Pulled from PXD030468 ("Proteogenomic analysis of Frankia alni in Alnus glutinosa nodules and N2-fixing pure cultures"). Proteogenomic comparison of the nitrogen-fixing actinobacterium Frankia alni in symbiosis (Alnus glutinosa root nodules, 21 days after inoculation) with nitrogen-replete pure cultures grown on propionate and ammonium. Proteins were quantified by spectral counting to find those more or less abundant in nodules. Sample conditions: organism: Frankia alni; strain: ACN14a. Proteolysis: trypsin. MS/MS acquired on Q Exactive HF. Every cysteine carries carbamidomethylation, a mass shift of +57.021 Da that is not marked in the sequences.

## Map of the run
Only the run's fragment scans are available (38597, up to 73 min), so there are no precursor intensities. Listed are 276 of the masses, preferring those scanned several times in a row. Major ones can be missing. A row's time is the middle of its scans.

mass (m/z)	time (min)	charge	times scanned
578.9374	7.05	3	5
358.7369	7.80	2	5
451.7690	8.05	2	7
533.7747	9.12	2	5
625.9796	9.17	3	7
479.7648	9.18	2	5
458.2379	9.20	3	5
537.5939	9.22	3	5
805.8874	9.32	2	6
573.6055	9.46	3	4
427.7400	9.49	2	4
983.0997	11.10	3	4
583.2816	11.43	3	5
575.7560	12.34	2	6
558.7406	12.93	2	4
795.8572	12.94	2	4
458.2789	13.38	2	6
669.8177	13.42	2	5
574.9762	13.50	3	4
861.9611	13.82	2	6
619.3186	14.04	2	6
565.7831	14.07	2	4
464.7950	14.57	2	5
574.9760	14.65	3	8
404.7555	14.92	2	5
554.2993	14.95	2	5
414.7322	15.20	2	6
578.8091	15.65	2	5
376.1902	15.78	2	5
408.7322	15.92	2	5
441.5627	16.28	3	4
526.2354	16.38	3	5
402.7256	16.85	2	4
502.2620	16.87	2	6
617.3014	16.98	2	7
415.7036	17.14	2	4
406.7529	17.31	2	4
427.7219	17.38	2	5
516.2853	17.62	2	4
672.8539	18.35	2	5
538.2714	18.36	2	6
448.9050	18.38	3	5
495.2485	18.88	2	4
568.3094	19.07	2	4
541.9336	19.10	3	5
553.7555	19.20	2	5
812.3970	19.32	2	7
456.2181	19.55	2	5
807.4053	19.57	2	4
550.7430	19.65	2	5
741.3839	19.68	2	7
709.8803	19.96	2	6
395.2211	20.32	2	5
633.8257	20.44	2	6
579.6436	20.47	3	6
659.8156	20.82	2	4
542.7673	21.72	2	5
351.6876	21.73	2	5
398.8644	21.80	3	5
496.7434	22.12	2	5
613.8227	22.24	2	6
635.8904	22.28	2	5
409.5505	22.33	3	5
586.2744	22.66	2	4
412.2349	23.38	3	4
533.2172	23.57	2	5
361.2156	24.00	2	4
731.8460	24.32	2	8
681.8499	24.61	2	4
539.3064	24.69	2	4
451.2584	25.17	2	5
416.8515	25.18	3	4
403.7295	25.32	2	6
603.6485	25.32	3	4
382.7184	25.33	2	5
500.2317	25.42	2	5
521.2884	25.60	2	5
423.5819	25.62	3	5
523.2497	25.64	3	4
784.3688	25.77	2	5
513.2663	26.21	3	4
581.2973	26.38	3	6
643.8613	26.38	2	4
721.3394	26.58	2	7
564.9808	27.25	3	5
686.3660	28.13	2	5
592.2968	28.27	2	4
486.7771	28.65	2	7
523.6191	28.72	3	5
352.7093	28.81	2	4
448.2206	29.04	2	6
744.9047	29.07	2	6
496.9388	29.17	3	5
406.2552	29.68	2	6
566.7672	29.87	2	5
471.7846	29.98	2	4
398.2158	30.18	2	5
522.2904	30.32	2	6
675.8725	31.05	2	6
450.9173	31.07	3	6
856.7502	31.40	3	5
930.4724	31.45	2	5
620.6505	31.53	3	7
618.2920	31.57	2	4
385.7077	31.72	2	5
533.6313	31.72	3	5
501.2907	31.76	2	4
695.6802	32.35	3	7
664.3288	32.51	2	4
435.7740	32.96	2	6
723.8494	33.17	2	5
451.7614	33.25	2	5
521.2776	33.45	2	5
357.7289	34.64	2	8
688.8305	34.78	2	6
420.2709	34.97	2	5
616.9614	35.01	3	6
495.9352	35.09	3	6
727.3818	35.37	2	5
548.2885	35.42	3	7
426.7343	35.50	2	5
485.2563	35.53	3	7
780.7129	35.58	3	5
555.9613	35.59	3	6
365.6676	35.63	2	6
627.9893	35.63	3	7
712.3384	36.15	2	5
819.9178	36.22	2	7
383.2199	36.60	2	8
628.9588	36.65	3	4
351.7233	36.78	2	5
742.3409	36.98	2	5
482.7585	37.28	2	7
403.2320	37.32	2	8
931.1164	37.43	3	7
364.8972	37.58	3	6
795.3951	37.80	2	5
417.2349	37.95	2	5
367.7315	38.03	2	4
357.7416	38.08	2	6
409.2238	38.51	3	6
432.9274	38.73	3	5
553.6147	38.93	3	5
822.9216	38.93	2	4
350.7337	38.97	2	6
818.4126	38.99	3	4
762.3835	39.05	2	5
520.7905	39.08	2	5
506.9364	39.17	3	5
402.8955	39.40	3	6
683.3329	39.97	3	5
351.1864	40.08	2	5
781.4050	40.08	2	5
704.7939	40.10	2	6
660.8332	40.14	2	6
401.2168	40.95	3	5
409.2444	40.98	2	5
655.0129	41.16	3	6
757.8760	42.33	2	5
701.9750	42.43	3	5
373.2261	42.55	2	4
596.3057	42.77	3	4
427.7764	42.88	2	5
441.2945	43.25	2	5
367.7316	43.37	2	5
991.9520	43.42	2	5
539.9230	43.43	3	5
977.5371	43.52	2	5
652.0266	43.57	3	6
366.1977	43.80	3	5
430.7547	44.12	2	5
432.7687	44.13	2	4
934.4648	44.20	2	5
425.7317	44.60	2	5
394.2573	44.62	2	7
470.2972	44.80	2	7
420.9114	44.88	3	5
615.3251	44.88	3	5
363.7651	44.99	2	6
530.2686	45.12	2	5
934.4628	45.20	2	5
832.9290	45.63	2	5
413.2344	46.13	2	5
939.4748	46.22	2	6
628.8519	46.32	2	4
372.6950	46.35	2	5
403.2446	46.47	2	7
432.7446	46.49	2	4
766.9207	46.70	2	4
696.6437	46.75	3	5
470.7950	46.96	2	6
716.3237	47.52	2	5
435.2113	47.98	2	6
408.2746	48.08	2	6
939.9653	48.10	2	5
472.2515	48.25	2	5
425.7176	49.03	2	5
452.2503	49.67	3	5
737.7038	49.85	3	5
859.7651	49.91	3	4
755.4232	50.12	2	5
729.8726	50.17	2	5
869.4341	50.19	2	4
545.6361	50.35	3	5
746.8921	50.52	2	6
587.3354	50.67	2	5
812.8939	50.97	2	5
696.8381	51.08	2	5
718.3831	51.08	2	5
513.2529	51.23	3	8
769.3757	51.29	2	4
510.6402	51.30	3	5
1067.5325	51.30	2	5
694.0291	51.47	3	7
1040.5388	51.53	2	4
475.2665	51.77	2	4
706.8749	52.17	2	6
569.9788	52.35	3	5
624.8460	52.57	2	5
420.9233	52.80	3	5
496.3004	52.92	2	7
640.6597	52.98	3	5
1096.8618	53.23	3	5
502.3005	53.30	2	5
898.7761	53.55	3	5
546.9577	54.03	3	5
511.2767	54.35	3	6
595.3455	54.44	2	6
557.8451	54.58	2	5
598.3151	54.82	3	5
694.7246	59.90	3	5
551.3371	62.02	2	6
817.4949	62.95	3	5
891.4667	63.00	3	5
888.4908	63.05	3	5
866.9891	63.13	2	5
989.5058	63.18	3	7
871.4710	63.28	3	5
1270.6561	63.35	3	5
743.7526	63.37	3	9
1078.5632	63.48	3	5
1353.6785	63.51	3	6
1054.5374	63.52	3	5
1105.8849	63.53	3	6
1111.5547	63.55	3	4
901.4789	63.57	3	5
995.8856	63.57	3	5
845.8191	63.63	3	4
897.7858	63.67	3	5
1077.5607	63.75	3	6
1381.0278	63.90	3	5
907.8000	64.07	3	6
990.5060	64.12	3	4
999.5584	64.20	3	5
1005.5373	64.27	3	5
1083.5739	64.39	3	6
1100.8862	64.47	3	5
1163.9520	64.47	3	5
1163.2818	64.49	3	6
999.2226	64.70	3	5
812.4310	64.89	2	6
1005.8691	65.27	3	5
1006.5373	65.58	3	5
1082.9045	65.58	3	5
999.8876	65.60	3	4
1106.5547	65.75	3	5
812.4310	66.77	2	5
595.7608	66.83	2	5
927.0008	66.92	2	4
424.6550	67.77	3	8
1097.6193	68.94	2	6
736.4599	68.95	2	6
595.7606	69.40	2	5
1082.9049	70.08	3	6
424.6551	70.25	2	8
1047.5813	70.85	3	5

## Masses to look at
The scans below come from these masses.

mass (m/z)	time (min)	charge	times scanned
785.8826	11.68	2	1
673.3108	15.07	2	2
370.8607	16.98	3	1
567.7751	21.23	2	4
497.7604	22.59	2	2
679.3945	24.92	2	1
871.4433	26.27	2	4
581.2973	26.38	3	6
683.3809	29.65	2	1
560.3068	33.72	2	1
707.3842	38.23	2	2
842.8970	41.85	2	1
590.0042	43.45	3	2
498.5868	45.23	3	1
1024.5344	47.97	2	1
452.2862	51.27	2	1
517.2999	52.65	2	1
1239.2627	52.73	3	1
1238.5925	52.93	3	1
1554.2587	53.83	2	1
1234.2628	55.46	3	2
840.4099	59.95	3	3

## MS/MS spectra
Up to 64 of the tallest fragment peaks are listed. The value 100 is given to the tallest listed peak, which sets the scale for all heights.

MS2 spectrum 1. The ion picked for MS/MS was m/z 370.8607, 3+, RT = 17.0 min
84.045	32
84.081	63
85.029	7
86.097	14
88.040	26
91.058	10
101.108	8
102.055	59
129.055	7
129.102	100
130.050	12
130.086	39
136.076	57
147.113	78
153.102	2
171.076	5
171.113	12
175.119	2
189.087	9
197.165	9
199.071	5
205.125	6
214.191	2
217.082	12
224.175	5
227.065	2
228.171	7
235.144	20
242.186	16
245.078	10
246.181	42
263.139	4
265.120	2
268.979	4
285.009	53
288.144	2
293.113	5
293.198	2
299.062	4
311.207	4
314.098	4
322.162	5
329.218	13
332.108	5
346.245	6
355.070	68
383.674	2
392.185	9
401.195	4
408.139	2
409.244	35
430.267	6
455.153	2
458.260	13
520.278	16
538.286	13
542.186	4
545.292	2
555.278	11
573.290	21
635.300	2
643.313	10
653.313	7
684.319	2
Candidate: KISEDEYVK
Reliability: 50%
Next best: KISEEDYVK, probability 25%; another sequence or form, probability 25%
Interpreted peaks for the first candidate:
- y1-H2O, 129.102
- y1, 147.113
- imm(K-NH3), 84.081
- imm(E), 102.055
- imm(Y), 136.076
- y2, 246.181
- y1-NH3, 130.086
- y3, 409.244
- imm(E-H2O), 84.045
- imm(D), 88.040
- b5, 573.290
- b2, 242.186
- y4-H2O, 520.278
- imm(L/I), 86.097
- b4, 458.260
- y4, 538.286
- b3, 329.218
- b5-H2O, 555.278
- internal-EYV, 392.185
- a1, 101.108
- y2-H2O, 228.171
- y5, 653.313
- y3^2, 205.125
- a4, 430.267
- internal-SED, 332.108
- b2-H2O, 224.175
- internal-SED-H2O, 314.098
- b3-H2O, 311.207
- internal-DEY, 408.139
- a2, 214.191
- b6-H2O, 684.319
- y5-H2O, 635.300
- a5, 545.292

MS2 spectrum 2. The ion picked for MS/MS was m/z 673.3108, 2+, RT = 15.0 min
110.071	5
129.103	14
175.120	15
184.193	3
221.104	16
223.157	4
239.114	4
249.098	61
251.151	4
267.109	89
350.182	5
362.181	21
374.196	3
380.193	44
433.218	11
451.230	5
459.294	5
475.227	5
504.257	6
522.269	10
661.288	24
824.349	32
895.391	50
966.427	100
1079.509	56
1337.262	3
Candidate: EHIAAYGEGNER
Reliability: 99%
Interpreted peaks:
- y9, 966.427
- b2, 267.109
- b2-H2O, 249.098
- y10, 1079.509
- y8, 895.391
- b3, 380.193
- y7, 824.349
- y6, 661.288
- b3-H2O, 362.181
- y1, 175.120
- b4-H2O, 433.218
- b5, 522.269
- b5-H2O, 504.257
- imm(H), 110.071
- y4, 475.227
- b4, 451.230
- internal-HI, 251.151
- a2, 239.114
- internal-HI-CO, 223.157

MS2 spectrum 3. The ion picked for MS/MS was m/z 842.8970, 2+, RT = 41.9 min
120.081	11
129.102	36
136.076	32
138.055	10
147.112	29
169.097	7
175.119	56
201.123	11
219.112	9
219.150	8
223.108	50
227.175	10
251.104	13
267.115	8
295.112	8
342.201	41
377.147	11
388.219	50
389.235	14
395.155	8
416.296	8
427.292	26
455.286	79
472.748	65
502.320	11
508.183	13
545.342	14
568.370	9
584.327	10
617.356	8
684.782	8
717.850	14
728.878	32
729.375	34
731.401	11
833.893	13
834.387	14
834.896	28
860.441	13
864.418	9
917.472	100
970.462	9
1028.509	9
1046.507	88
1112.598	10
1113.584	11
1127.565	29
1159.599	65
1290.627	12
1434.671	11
Candidate: SYGSMLEGEADELKR
Reliability: 99%
Interpreted peaks:
- y8, 917.472
- y9, 1046.507
- y10, 1159.599
- y1, 175.119
- a2, 223.108
- imm(Y), 136.076
- parent-NH3^2+i, 834.896
- y13^2, 717.850
- parent-NH3^2, 834.387
- y4, 545.342
- b2, 251.104
- b5-H2O, 508.183
- parent-H2O^2, 833.893
- y7, 860.441
- y11, 1290.627
- b4-H2O, 377.147
- y6, 731.401
- y13, 1434.671
- y9-H2O, 1028.509
- y3, 416.296
- b4, 395.155

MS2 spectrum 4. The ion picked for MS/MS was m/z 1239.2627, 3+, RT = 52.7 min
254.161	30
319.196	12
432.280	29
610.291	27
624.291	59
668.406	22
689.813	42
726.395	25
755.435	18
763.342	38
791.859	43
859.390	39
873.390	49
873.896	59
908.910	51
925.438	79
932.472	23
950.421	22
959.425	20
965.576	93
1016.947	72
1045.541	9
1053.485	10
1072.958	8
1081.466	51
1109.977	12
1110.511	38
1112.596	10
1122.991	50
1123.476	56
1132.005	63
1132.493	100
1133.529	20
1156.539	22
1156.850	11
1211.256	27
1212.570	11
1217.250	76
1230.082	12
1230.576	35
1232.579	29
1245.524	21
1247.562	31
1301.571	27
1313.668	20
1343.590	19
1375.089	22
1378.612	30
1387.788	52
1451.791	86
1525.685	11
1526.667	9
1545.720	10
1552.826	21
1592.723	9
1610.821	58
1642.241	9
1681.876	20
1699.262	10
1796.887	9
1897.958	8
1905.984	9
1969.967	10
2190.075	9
Candidate: RPEEIGAGDQGHMFGYATDETPELM(ox)PLSHVLATK at M+2
Reliability: 98%
Interpreted peaks:
- y9, 965.576
- y13, 1451.791
- b9, 925.438
- parent-CH4SO^3, 1217.250
- b19^2, 1016.947
- b21^2, 1132.005
- b12^2, 624.291
- b16^2+i, 873.896
- b21-NH3^2, 1123.476
- y13-CH4SO, 1387.788
- b20^2, 1081.466
- b17^2, 908.910
- b21-H2O^2, 1122.991
- b16^2, 873.390
- b15^2, 791.859
- b13^2, 689.813
- b14^2, 763.342
- b11, 1110.511
- b12, 1247.562
- b2, 254.161
- b13, 1378.612
- y4, 432.280
- parent-H2O^3, 1232.579
- b24^2, 1301.571
- y13^2, 726.395
- b25^2, 1375.089
- b18-H2O^2, 950.421
- y6, 668.406
- y14, 1552.826
- b18^2, 959.425
- y15, 1681.876
- y7, 755.435
- y3, 319.196
- b14, 1525.685
- y10, 1112.596
- b10, 1053.485
- y16, 1796.887
- b20-NH3^2, 1072.958
- y17, 1897.958

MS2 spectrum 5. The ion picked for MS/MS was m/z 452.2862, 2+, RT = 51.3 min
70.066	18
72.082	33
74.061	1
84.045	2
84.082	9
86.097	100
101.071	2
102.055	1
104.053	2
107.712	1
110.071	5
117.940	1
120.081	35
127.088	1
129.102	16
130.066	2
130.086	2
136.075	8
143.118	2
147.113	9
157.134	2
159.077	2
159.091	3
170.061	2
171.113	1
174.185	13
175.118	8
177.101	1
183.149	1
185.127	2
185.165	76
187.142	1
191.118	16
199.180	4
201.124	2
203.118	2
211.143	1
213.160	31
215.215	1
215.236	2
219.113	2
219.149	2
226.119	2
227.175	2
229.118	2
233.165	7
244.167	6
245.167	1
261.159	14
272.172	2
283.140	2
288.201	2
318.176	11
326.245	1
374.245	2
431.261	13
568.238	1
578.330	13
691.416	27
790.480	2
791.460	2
Candidate: LVLFLGNK
Reliability: 95%
Interpreted peaks:
- imm(L/I), 86.097
- a2, 185.165
- imm(F), 120.081
- imm(V), 72.082
- b2, 213.160
- y6, 691.416
- y1-H2O, 129.102
- y2, 261.159
- y4, 431.261
- y5, 578.330
- y3, 318.176
- imm(K-NH3), 84.082
- y1, 147.113
- internal-LG-CO, 143.118
- y1-NH3, 130.086
- y7, 790.480
- internal-LFL, 374.245
- b3, 326.245
- internal-LG, 171.113

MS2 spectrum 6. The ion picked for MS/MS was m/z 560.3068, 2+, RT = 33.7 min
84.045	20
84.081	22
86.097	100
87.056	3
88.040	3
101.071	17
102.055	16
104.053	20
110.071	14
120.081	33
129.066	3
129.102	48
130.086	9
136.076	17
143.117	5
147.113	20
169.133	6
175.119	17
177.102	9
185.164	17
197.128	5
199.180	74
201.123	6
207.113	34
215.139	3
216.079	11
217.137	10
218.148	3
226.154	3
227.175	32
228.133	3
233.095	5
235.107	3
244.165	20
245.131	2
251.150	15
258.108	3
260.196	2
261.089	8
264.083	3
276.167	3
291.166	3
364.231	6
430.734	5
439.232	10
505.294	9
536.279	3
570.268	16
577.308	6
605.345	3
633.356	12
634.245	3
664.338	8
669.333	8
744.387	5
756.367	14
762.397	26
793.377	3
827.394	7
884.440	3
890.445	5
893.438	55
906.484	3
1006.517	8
Candidate: LLMEQSSAIK
Reliability: 99%
Interpreted peaks:
- imm(L/I), 86.097
- a2, 199.180
- y8, 893.438
- y1-H2O, 129.102
- b2, 227.175
- y7, 762.397
- imm(K-NH3), 84.081
- imm(E-H2O), 84.045
- imm(M), 104.053
- y1, 147.113
- imm(Q), 101.071
- imm(E), 102.055
- y6, 633.356
- internal-LM-CO, 217.137
- y1-NH3, 130.086
- y5, 505.294
- y9, 1006.517
- internal-ME, 261.089
- y7-H2O, 744.387
- internal-ME-CO, 233.095
- internal-EQ, 258.108
- y2, 260.196
- internal-LM, 245.131

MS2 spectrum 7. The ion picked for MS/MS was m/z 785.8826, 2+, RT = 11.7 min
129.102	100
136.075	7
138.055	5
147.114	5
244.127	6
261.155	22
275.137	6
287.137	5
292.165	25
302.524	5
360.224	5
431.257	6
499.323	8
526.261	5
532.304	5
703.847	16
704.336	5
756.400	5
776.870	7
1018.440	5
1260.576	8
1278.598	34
Candidate: YKTEEYSHTAVNK at M+1
Reliability: 99%
Interpreted peaks:
- y1-H2O, 129.102
- y11, 1278.598
- b2, 292.165
- y2, 261.155
- y12^2, 703.847
- y11-H2O, 1260.576
- parent-NH3^2, 776.870
- imm(Y), 136.075
- y4, 431.257
- b2-NH3, 275.137
- y2-NH3, 244.127
- y3, 360.224
- y5, 532.304
- y7, 756.400
- y1, 147.114

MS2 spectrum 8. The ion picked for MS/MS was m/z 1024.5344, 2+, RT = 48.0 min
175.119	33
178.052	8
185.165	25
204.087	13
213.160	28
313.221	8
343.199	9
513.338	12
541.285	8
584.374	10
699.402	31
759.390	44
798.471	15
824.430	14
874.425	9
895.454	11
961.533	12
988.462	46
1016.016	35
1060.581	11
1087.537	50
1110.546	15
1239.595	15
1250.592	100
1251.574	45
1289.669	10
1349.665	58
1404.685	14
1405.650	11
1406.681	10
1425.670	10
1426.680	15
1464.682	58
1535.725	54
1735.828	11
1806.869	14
Candidate: KLASLADVYVNDAFGTAHR
Reliability: 75%
Next best: another sequence or form, probability 25%
Interpreted peaks:
- y11, 1250.592
- y12, 1349.665
- y13, 1464.682
- y14, 1535.725
- y10, 1087.537
- y9, 988.462
- y7, 759.390
- parent-NH3^2, 1016.016
- y1, 175.119
- b7, 699.402
- b8, 798.471
- b16-H2O^2, 824.430
- y17, 1806.869
- b9, 961.533
- b5, 513.338
- y16, 1735.828
- b6, 584.374
- b12, 1289.669
- internal-ASLA, 343.199
- y8, 874.425
- y5, 541.285
- b3, 313.221

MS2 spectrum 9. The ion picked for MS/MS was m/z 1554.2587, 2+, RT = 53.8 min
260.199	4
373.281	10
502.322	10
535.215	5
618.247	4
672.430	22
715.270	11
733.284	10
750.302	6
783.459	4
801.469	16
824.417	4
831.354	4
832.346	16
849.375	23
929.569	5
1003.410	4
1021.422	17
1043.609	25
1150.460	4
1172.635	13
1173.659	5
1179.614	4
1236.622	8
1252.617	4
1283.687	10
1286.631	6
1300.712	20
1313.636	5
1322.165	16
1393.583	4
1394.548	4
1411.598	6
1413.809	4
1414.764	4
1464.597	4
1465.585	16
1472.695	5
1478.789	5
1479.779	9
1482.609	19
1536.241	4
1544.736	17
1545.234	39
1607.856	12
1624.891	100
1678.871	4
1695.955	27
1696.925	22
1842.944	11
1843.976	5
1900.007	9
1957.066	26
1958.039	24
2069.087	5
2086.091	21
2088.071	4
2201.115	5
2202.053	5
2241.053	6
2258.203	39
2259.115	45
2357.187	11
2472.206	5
Candidate: YGQDATNVGDEGGFAPNIQENKEGLELLK at M+1
Reliability: 99%
Interpreted peaks:
- y14, 1624.891
- parent-NH3^2, 1545.234
- y15, 1695.955
- y18, 1957.066
- y9, 1043.609
- b8, 849.375
- y6, 672.430
- y19, 2086.091
- y11, 1300.712
- b15, 1482.609
- b10, 1021.422
- parent-H2O^2, 1544.736
- b8-NH3, 832.346
- y7, 801.469
- b15-NH3, 1465.585
- y25^2, 1322.165
- y10, 1172.635
- y14-NH3, 1607.856
- y22, 2357.187
- b7-NH3, 733.284
- y11-NH3, 1283.687
- y3, 373.281
- y4, 502.322
- y17, 1900.007
- y24^2, 1286.631
- b7, 750.302
- b14, 1411.598
- y20, 2201.115
- y25-NH3^2, 1313.636
- b5, 535.215
- y8, 929.569
- y19-NH3, 2069.087
- b14-H2O, 1393.583
- y7-H2O, 783.459
- b8-H2O, 831.354
- y12, 1413.809
- b11, 1150.460
- y15-NH3, 1678.871
- y2, 260.199
- b14-NH3, 1394.548
- b10-H2O, 1003.410
- b15-H2O, 1464.597
- b6-H2O, 618.247

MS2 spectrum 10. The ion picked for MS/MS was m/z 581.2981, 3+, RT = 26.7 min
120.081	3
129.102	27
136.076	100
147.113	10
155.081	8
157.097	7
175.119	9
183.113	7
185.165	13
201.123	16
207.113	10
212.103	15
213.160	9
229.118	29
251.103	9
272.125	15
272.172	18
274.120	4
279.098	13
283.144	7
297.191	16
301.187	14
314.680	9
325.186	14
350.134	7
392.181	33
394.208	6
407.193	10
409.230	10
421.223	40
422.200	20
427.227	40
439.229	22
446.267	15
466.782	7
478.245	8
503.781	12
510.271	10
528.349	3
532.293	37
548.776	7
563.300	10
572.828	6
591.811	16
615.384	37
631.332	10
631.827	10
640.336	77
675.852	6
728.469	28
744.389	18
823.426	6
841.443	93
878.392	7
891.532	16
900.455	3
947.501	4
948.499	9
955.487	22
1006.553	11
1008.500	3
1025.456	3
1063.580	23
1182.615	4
Candidate: IDYAPGGINPPHTHPR
Reliability: 70%
Next best: IDYAPGGLNPPHTHPR, probability 25%
Interpreted peaks for the first candidate:
- imm(Y), 136.076
- y7, 841.443
- y12^2, 640.336
- y7^2, 421.223
- b3, 392.181
- b2, 229.118
- internal-PGGIN, 439.229
- y8, 955.487
- y6, 744.389
- y2, 272.172
- a2, 201.123
- y11^2, 591.811
- internal-NP, 212.103
- internal-INP, 325.186
- internal-DY, 279.098
- y12-NH3^2, 631.827
- y10^2, 563.300
- y12-H2O^2, 631.332
- y3, 409.230
- y1, 175.119
- internal-DY-CO, 251.103
- y8^2, 478.245
- internal-PG, 155.081
- internal-DYA, 350.134
- y7-H2O, 823.426
- y13^2, 675.852
- y11, 1182.615

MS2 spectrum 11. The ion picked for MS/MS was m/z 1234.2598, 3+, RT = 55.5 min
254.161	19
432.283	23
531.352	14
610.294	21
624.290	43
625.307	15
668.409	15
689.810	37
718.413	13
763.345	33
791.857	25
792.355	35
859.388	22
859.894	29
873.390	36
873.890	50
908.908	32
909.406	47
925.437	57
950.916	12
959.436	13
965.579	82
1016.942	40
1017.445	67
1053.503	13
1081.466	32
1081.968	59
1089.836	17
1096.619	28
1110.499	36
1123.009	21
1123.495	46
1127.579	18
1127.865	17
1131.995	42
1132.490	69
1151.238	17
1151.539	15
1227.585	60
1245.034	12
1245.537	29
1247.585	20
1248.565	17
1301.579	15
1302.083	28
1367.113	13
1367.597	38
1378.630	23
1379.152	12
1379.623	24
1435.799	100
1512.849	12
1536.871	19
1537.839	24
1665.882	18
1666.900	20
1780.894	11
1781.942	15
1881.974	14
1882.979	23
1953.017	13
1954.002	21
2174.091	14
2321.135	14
Candidate: RPEEIGAGDQGHMFGYATDETPELMPLSHVLATK at M+3
Reliability: 98%
Interpreted peaks:
- y13, 1435.799
- y9, 965.579
- b21^2+i, 1132.490
- b19^2+i, 1017.445
- parent-NH3^3, 1227.585
- b20^2+i, 1081.968
- b9, 925.437
- b16^2+i, 873.890
- b17^2+i, 909.406
- b21-NH3^2, 1123.495
- b12^2, 624.290
- b21^2, 1131.995
- b19^2, 1016.942
- b13^2, 689.810
- b11, 1110.499
- b16^2, 873.390
- b15^2+i, 792.355
- b14^2, 763.345
- b20^2, 1081.466
- b17^2, 908.908
- b23^2+i, 1245.537
- b24^2+i, 1302.083
- y10, 1096.619
- b15^2, 791.857
- b13+i, 1379.623
- y4, 432.283
- y17+i, 1882.979
- b13, 1378.630
- y15+i, 1666.900
- b12, 1247.585
- y14, 1536.871
- b2, 254.161
- y15, 1665.882
- b24^2, 1301.579
- y6, 668.409
- y17, 1881.974
- y5, 531.352
- y18, 1953.017
- b25^2, 1367.113
- b10, 1053.503
- b18^2, 959.436
- y13^2, 718.413
- b18-NH3^2, 950.916
- b23^2, 1245.034
- y16, 1780.894

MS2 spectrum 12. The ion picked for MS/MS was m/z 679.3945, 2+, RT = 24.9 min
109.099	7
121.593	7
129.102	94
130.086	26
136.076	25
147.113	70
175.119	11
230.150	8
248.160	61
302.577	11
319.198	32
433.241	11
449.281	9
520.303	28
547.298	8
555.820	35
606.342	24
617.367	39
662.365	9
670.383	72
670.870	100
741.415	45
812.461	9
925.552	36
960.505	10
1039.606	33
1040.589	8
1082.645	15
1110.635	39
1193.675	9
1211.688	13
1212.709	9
Candidate: KLRVEDALNATK
Reliability: 99%
Interpreted peaks:
- parent-NH3^2, 670.870
- y1-H2O, 129.102
- parent-H2O^2, 670.383
- y1, 147.113
- y2, 248.160
- b6, 741.415
- y6, 617.367
- b10, 1110.635
- b8, 925.552
- b10^2, 555.820
- b9, 1039.606
- y3, 319.198
- b9^2, 520.303
- y1-NH3, 130.086
- b11^2, 606.342
- a10, 1082.645
- b11, 1211.688
- y4, 433.241
- y9, 960.505
- b7, 812.461
- b11-H2O, 1193.675
- y2-H2O, 230.150
- b10-NH3^2, 547.298

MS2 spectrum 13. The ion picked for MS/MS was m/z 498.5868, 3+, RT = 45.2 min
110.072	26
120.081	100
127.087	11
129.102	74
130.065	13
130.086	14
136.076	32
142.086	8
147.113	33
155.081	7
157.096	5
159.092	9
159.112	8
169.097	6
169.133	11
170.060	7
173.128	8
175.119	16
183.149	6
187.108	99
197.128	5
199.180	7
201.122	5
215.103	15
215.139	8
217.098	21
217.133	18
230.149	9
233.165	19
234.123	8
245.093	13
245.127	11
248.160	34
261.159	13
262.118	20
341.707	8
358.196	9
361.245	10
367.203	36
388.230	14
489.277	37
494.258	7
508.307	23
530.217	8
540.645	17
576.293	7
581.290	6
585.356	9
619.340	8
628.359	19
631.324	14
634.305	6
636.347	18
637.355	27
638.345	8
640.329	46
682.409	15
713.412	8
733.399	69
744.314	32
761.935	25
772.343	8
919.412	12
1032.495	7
Candidate: DVERDEIEFITK
Reliability: 99%
Interpreted peaks:
- imm(F), 120.081
- a2, 187.108
- y1-H2O, 129.102
- y10^2, 640.329
- y2, 248.160
- y1, 147.113
- b6, 744.314
- y5, 637.355
- internal-FI-CO, 233.165
- b2, 215.103
- y1-NH3, 130.086
- y10-H2O^2, 631.324
- internal-FI, 261.159
- y3, 361.245
- y2-H2O, 230.149
- internal-IT, 215.139
- internal-ERDE, 530.217
- y5-H2O, 619.340
- internal-IT-H2O, 197.128

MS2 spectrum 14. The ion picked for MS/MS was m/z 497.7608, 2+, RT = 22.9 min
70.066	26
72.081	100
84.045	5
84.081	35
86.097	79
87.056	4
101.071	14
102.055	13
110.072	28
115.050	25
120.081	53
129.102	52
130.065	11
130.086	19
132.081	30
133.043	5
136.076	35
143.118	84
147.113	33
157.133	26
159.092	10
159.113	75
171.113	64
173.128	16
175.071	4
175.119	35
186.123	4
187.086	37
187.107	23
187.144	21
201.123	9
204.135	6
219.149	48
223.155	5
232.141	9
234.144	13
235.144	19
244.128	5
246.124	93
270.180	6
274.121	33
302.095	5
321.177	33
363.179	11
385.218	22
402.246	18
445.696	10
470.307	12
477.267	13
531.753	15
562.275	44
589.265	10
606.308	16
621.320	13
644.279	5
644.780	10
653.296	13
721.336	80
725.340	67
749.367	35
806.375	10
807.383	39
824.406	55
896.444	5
Candidate: AVVYCQVR
Reliability: 98%
Interpreted peaks:
- imm(V), 72.081
- a2, 143.118
- b6, 721.336
- y5, 725.340
- b2, 171.113
- y6, 824.406
- y4, 562.275
- y6-NH3, 807.383
- y1, 175.119
- imm(Y), 136.076
- y3-NH3, 385.218
- y3, 402.246
- imm(Q), 101.071
- b3, 270.180
- imm(Q-NH3), 84.045
- imm(C(cam)), 133.043

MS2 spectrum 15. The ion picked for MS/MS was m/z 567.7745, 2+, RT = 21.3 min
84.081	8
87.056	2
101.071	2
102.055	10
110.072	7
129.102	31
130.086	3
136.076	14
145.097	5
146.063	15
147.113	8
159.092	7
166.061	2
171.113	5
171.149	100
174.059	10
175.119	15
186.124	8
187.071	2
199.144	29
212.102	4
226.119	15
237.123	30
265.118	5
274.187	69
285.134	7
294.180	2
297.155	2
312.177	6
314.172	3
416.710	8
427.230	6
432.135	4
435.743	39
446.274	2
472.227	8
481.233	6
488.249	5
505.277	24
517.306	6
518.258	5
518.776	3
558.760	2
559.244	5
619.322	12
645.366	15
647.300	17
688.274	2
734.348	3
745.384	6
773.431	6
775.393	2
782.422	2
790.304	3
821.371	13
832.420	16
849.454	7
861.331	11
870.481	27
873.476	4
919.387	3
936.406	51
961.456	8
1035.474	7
Candidate: no peptide assigned

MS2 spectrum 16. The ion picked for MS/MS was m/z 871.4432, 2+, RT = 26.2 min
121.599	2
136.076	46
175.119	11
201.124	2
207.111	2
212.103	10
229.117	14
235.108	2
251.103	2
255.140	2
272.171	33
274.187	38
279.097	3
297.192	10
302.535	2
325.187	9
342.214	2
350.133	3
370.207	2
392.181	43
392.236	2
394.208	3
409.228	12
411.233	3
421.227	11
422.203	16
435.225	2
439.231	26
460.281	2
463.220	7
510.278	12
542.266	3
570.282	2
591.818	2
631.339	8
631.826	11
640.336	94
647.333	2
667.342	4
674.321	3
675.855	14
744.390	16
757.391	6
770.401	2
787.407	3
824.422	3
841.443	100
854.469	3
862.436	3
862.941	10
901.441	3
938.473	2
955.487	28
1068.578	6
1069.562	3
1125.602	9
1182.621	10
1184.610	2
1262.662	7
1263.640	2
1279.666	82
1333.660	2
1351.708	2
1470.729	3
Candidate: IDYAPGGINPPHTHPR
Reliability: 70%
Next best: IDYAPGGLNPPHTHPR, probability 25%
Interpreted peaks for the first candidate:
- y7, 841.443
- y12^2, 640.336
- y12, 1279.666
- imm(Y), 136.076
- b3, 392.181
- y2, 272.171
- y8, 955.487
- internal-PGGIN, 439.231
- y6, 744.390
- b2, 229.117
- y13^2, 675.855
- y3, 409.228
- y4, 510.278
- y12-NH3^2, 631.826
- y1, 175.119
- internal-NP, 212.103
- y11, 1182.621
- parent-NH3^2, 862.941
- internal-INP, 325.187
- y10, 1125.602
- y12-H2O^2, 631.339
- b4, 463.220
- y12-NH3, 1262.662
- y14^2, 757.391
- y9, 1068.578
- b13^2, 667.342
- b14, 1470.729
- internal-DY, 279.097
- b8, 787.407
- b5-H2O, 542.266
- y7-NH3, 824.422
- b7, 674.321
- internal-DYA, 350.133
- b9, 901.441
- parent-H2O^2, 862.436
- a4, 435.225
- internal-PPHTH, 570.282
- y5, 647.333
- internal-YA, 235.108
- y8-NH3, 938.473
- internal-YA-CO, 207.111
- y2-NH3, 255.140
- internal-DY-CO, 251.103
- a2, 201.124
- b13, 1333.660
- y11^2, 591.818

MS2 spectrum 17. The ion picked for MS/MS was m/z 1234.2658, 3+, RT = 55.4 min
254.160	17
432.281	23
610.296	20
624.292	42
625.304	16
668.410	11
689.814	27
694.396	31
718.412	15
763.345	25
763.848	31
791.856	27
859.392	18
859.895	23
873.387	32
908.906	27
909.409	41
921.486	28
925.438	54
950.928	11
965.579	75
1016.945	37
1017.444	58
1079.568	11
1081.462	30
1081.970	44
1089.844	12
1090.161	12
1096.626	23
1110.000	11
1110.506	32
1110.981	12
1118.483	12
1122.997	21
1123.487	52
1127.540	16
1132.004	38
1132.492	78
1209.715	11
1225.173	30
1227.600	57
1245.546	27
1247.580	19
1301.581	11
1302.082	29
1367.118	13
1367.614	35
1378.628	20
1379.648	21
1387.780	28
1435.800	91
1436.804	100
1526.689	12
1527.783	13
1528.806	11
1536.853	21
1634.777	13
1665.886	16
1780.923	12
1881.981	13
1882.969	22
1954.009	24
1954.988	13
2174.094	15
Candidate: RPEEIGAGDQGHMFGYATDETPELMPLSHVLATK at M+3
Reliability: 98%
Interpreted peaks:
- y13+i, 1436.804
- y13, 1435.800
- y9, 965.579
- b19^2+i, 1017.444
- parent-NH3^3, 1227.600
- b9, 925.438
- b21-NH3^2, 1123.487
- b20^2+i, 1081.970
- b12^2, 624.292
- b17^2+i, 909.409
- b21^2, 1132.004
- b19^2, 1016.945
- b25^2+i, 1367.614
- b11, 1110.506
- b16^2, 873.387
- b14^2+i, 763.848
- b20^2, 1081.462
- b24^2+i, 1302.082
- b17^2, 908.906
- b13^2, 689.814
- b15^2, 791.856
- b14^2, 763.345
- y4, 432.281
- y10, 1096.626
- y17+i, 1882.969
- b21-H2O^2, 1122.997
- y14, 1536.853
- b13, 1378.628
- b12, 1247.580
- b2, 254.160
- y15, 1665.886
- y13^2, 718.412
- b25^2, 1367.118
- y17, 1881.981
- y16, 1780.923
- b18-NH3^2, 950.928
- b24^2, 1301.581
- y6, 668.410
- y11, 1209.715

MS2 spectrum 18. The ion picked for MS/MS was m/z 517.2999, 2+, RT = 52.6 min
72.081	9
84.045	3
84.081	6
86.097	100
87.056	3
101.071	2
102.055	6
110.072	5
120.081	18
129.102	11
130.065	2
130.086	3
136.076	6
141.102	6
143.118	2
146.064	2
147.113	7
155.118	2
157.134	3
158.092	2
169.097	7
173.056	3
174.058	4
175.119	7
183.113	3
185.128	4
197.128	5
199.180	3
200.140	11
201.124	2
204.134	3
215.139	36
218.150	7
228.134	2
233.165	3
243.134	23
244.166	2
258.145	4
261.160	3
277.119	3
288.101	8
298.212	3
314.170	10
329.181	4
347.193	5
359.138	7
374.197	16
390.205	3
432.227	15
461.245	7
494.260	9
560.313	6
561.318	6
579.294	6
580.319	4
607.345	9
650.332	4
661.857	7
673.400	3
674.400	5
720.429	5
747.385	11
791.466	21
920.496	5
Candidate: LEALLFEAK
Reliability: 99%
Interpreted peaks:
- imm(L/I), 86.097
- a2, 215.139
- b2, 243.134
- y7, 791.466
- imm(F), 120.081
- y2-H2O, 200.140
- y1-H2O, 129.102
- b3, 314.170
- y4, 494.260
- y5, 607.345
- y1, 147.113
- y2, 218.150
- imm(E), 102.055
- imm(K-NH3), 84.081
- y6, 720.429
- y3, 347.193
- internal-AL, 185.128
- y3-H2O, 329.181
- internal-ALL, 298.212
- internal-AL-CO, 157.134
- y1-NH3, 130.086
- internal-LF-CO, 233.165
- internal-FE, 277.119
- internal-LFE, 390.205
- internal-LF, 261.160
- imm(E-H2O), 84.045
- y2-NH3, 201.124

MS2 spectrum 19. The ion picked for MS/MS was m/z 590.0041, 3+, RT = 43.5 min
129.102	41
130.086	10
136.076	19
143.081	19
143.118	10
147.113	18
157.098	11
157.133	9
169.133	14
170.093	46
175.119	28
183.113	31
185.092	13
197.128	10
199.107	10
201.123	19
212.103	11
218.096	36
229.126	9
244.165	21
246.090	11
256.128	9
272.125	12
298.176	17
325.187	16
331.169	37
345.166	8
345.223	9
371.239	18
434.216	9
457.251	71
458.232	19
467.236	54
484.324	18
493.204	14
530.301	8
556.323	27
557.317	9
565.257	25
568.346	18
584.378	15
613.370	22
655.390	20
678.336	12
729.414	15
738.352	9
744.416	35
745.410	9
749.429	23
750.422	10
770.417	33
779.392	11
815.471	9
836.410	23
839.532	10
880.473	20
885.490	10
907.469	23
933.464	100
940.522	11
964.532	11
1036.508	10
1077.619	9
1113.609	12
Candidate: VKETTGIVGLDVVPNAR
Reliability: 85%
Next best: another sequence or form, probability 15%
Interpreted peaks:
- y4, 457.251
- y7, 770.417
- y1, 175.119
- y5, 556.323
- y6, 655.390
- b7, 729.414
- b11, 1113.609
- y9, 940.522
- y4^2, 229.126
- b11^2, 557.317

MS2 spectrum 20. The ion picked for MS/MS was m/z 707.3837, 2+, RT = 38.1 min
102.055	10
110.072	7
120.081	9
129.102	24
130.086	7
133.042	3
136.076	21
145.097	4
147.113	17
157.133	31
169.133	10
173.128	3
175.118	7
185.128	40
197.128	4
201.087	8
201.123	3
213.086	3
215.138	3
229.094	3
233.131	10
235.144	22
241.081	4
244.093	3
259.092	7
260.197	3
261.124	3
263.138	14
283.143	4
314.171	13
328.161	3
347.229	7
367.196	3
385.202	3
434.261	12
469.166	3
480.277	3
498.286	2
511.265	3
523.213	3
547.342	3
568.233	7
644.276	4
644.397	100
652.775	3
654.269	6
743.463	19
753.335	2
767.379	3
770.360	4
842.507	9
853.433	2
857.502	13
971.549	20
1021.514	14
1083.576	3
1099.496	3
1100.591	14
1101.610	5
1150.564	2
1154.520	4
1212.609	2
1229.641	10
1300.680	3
Candidate: no peptide assigned

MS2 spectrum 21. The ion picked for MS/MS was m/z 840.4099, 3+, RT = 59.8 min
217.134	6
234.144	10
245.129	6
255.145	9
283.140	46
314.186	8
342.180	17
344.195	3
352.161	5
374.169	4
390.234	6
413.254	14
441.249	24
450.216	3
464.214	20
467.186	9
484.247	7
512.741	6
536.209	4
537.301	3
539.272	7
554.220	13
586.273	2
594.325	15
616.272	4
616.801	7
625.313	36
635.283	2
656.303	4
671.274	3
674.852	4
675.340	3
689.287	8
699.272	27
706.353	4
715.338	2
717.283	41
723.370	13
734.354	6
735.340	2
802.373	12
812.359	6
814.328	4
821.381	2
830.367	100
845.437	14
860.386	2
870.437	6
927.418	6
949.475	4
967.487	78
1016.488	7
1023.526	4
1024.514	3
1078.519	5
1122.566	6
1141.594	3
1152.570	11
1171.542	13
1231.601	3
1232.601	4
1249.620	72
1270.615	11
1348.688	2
Candidate: none found

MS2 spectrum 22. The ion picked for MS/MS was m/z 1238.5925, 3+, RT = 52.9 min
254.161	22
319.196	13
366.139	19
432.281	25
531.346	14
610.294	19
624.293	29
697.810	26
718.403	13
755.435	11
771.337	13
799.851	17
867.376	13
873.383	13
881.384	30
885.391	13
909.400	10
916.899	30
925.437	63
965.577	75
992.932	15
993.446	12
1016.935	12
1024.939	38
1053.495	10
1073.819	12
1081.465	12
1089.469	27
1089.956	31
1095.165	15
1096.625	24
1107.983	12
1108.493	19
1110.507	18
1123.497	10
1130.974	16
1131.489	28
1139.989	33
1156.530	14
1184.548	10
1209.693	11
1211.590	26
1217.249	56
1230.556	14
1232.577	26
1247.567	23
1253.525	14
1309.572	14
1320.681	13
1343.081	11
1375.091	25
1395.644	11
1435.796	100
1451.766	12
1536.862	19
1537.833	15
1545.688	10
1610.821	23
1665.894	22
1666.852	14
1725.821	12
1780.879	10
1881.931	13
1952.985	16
Candidate: RPEEIGAGDQGHM(ox)FGYATDETPELMPLSHVLATK
Reliability: 99%
Interpreted peaks:
- y13, 1435.796
- y9, 965.577
- b9, 925.437
- parent-CH4SO^3, 1217.249
- b19^2, 1024.939
- b21^2, 1139.989
- b16^2, 881.384
- b17^2, 916.899
- b12^2, 624.293
- b21-NH3^2, 1131.489
- b20^2, 1089.469
- parent-H2O^3, 1232.577
- b13^2, 697.810
- b25^2, 1375.091
- y4, 432.281
- y10, 1096.625
- b12, 1247.567
- b2, 254.161
- y15, 1665.894
- y14, 1536.862
- b11, 1110.507
- b15^2, 799.851
- y18, 1952.985
- b21-H2O^2, 1130.974
- b24^2, 1309.572
- b12-NH3, 1230.556
- y5, 531.346
- y13^2, 718.403
- y17, 1881.931
- y3, 319.196
- b14^2, 771.337
- y11, 1209.693
- y7, 755.435
- b10, 1053.495

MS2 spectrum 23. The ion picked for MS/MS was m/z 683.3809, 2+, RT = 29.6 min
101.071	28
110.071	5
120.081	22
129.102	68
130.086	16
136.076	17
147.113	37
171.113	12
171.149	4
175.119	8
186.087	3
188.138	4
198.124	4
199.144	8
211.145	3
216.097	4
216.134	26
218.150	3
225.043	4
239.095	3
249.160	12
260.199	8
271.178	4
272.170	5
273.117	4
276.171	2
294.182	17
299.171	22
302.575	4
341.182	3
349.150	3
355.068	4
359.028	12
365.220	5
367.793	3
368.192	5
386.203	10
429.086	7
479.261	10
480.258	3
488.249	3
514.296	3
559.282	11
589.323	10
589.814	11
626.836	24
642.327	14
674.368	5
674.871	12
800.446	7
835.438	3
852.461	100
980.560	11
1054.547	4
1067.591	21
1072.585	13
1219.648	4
Candidate: LGQSKPIYNAFK
Reliability: 99%
Interpreted peaks:
- y7, 852.461
- y1-H2O, 129.102
- y1, 147.113
- imm(Q), 101.071
- internal-SK, 216.134
- y11^2, 626.836
- b3, 299.171
- imm(F), 120.081
- y9, 1067.591
- y2, 294.182
- imm(Y), 136.076
- y1-NH3, 130.086
- y5, 642.327
- b10, 1072.585
- b2, 171.113
- parent-NH3^2, 674.871
- y8, 980.560
- y10-NH3^2, 589.814
- b4, 386.203
- y4, 479.261
- y10-H2O^2, 589.323
- b4-H2O, 368.192
- y3, 365.220
- parent-H2O^2, 674.368
- internal-GQS, 273.117
- b11, 1219.648
- internal-QS, 216.097
- a3, 271.178
- internal-SK-CO, 188.138
- internal-SK-H2O, 198.124
- internal-GQ, 186.087
- b5, 514.296
- y7-NH3, 835.438
- internal-PI, 211.145
- internal-YNA, 349.150
- internal-PIYN, 488.249
- y2-H2O, 276.171

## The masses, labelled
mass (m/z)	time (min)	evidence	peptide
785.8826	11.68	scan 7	YKTEEYSHTAVNK at M+1
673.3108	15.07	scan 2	EHIAAYGEGNER
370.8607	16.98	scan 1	KISEDEYVK (only a guess)
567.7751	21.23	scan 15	unknown
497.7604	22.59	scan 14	AVVYCQVR
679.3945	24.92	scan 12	KLRVEDALNATK
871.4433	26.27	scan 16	IDYAPGGINPPHTHPR (I or L uncertain)
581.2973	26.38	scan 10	IDYAPGGINPPHTHPR (I or L uncertain)
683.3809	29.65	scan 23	LGQSKPIYNAFK
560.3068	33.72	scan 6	LLMEQSSAIK
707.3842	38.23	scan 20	unknown
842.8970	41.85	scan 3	SYGSMLEGEADELKR
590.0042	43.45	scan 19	VKETTGIVGLDVVPNAR
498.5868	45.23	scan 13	DVERDEIEFITK
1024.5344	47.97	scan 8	KLASLADVYVNDAFGTAHR (uncertain)
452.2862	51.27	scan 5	LVLFLGNK
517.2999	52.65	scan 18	LEALLFEAK
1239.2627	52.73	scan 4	RPEEIGAGDQGHMFGYATDETPELM(ox)PLSHVLATK at M+2
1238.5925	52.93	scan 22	RPEEIGAGDQGHM(ox)FGYATDETPELMPLSHVLATK
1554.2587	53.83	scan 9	YGQDATNVGDEGGFAPNIQENKEGLELLK at M+1
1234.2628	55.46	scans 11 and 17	RPEEIGAGDQGHMFGYATDETPELMPLSHVLATK at M+3
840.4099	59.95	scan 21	unknown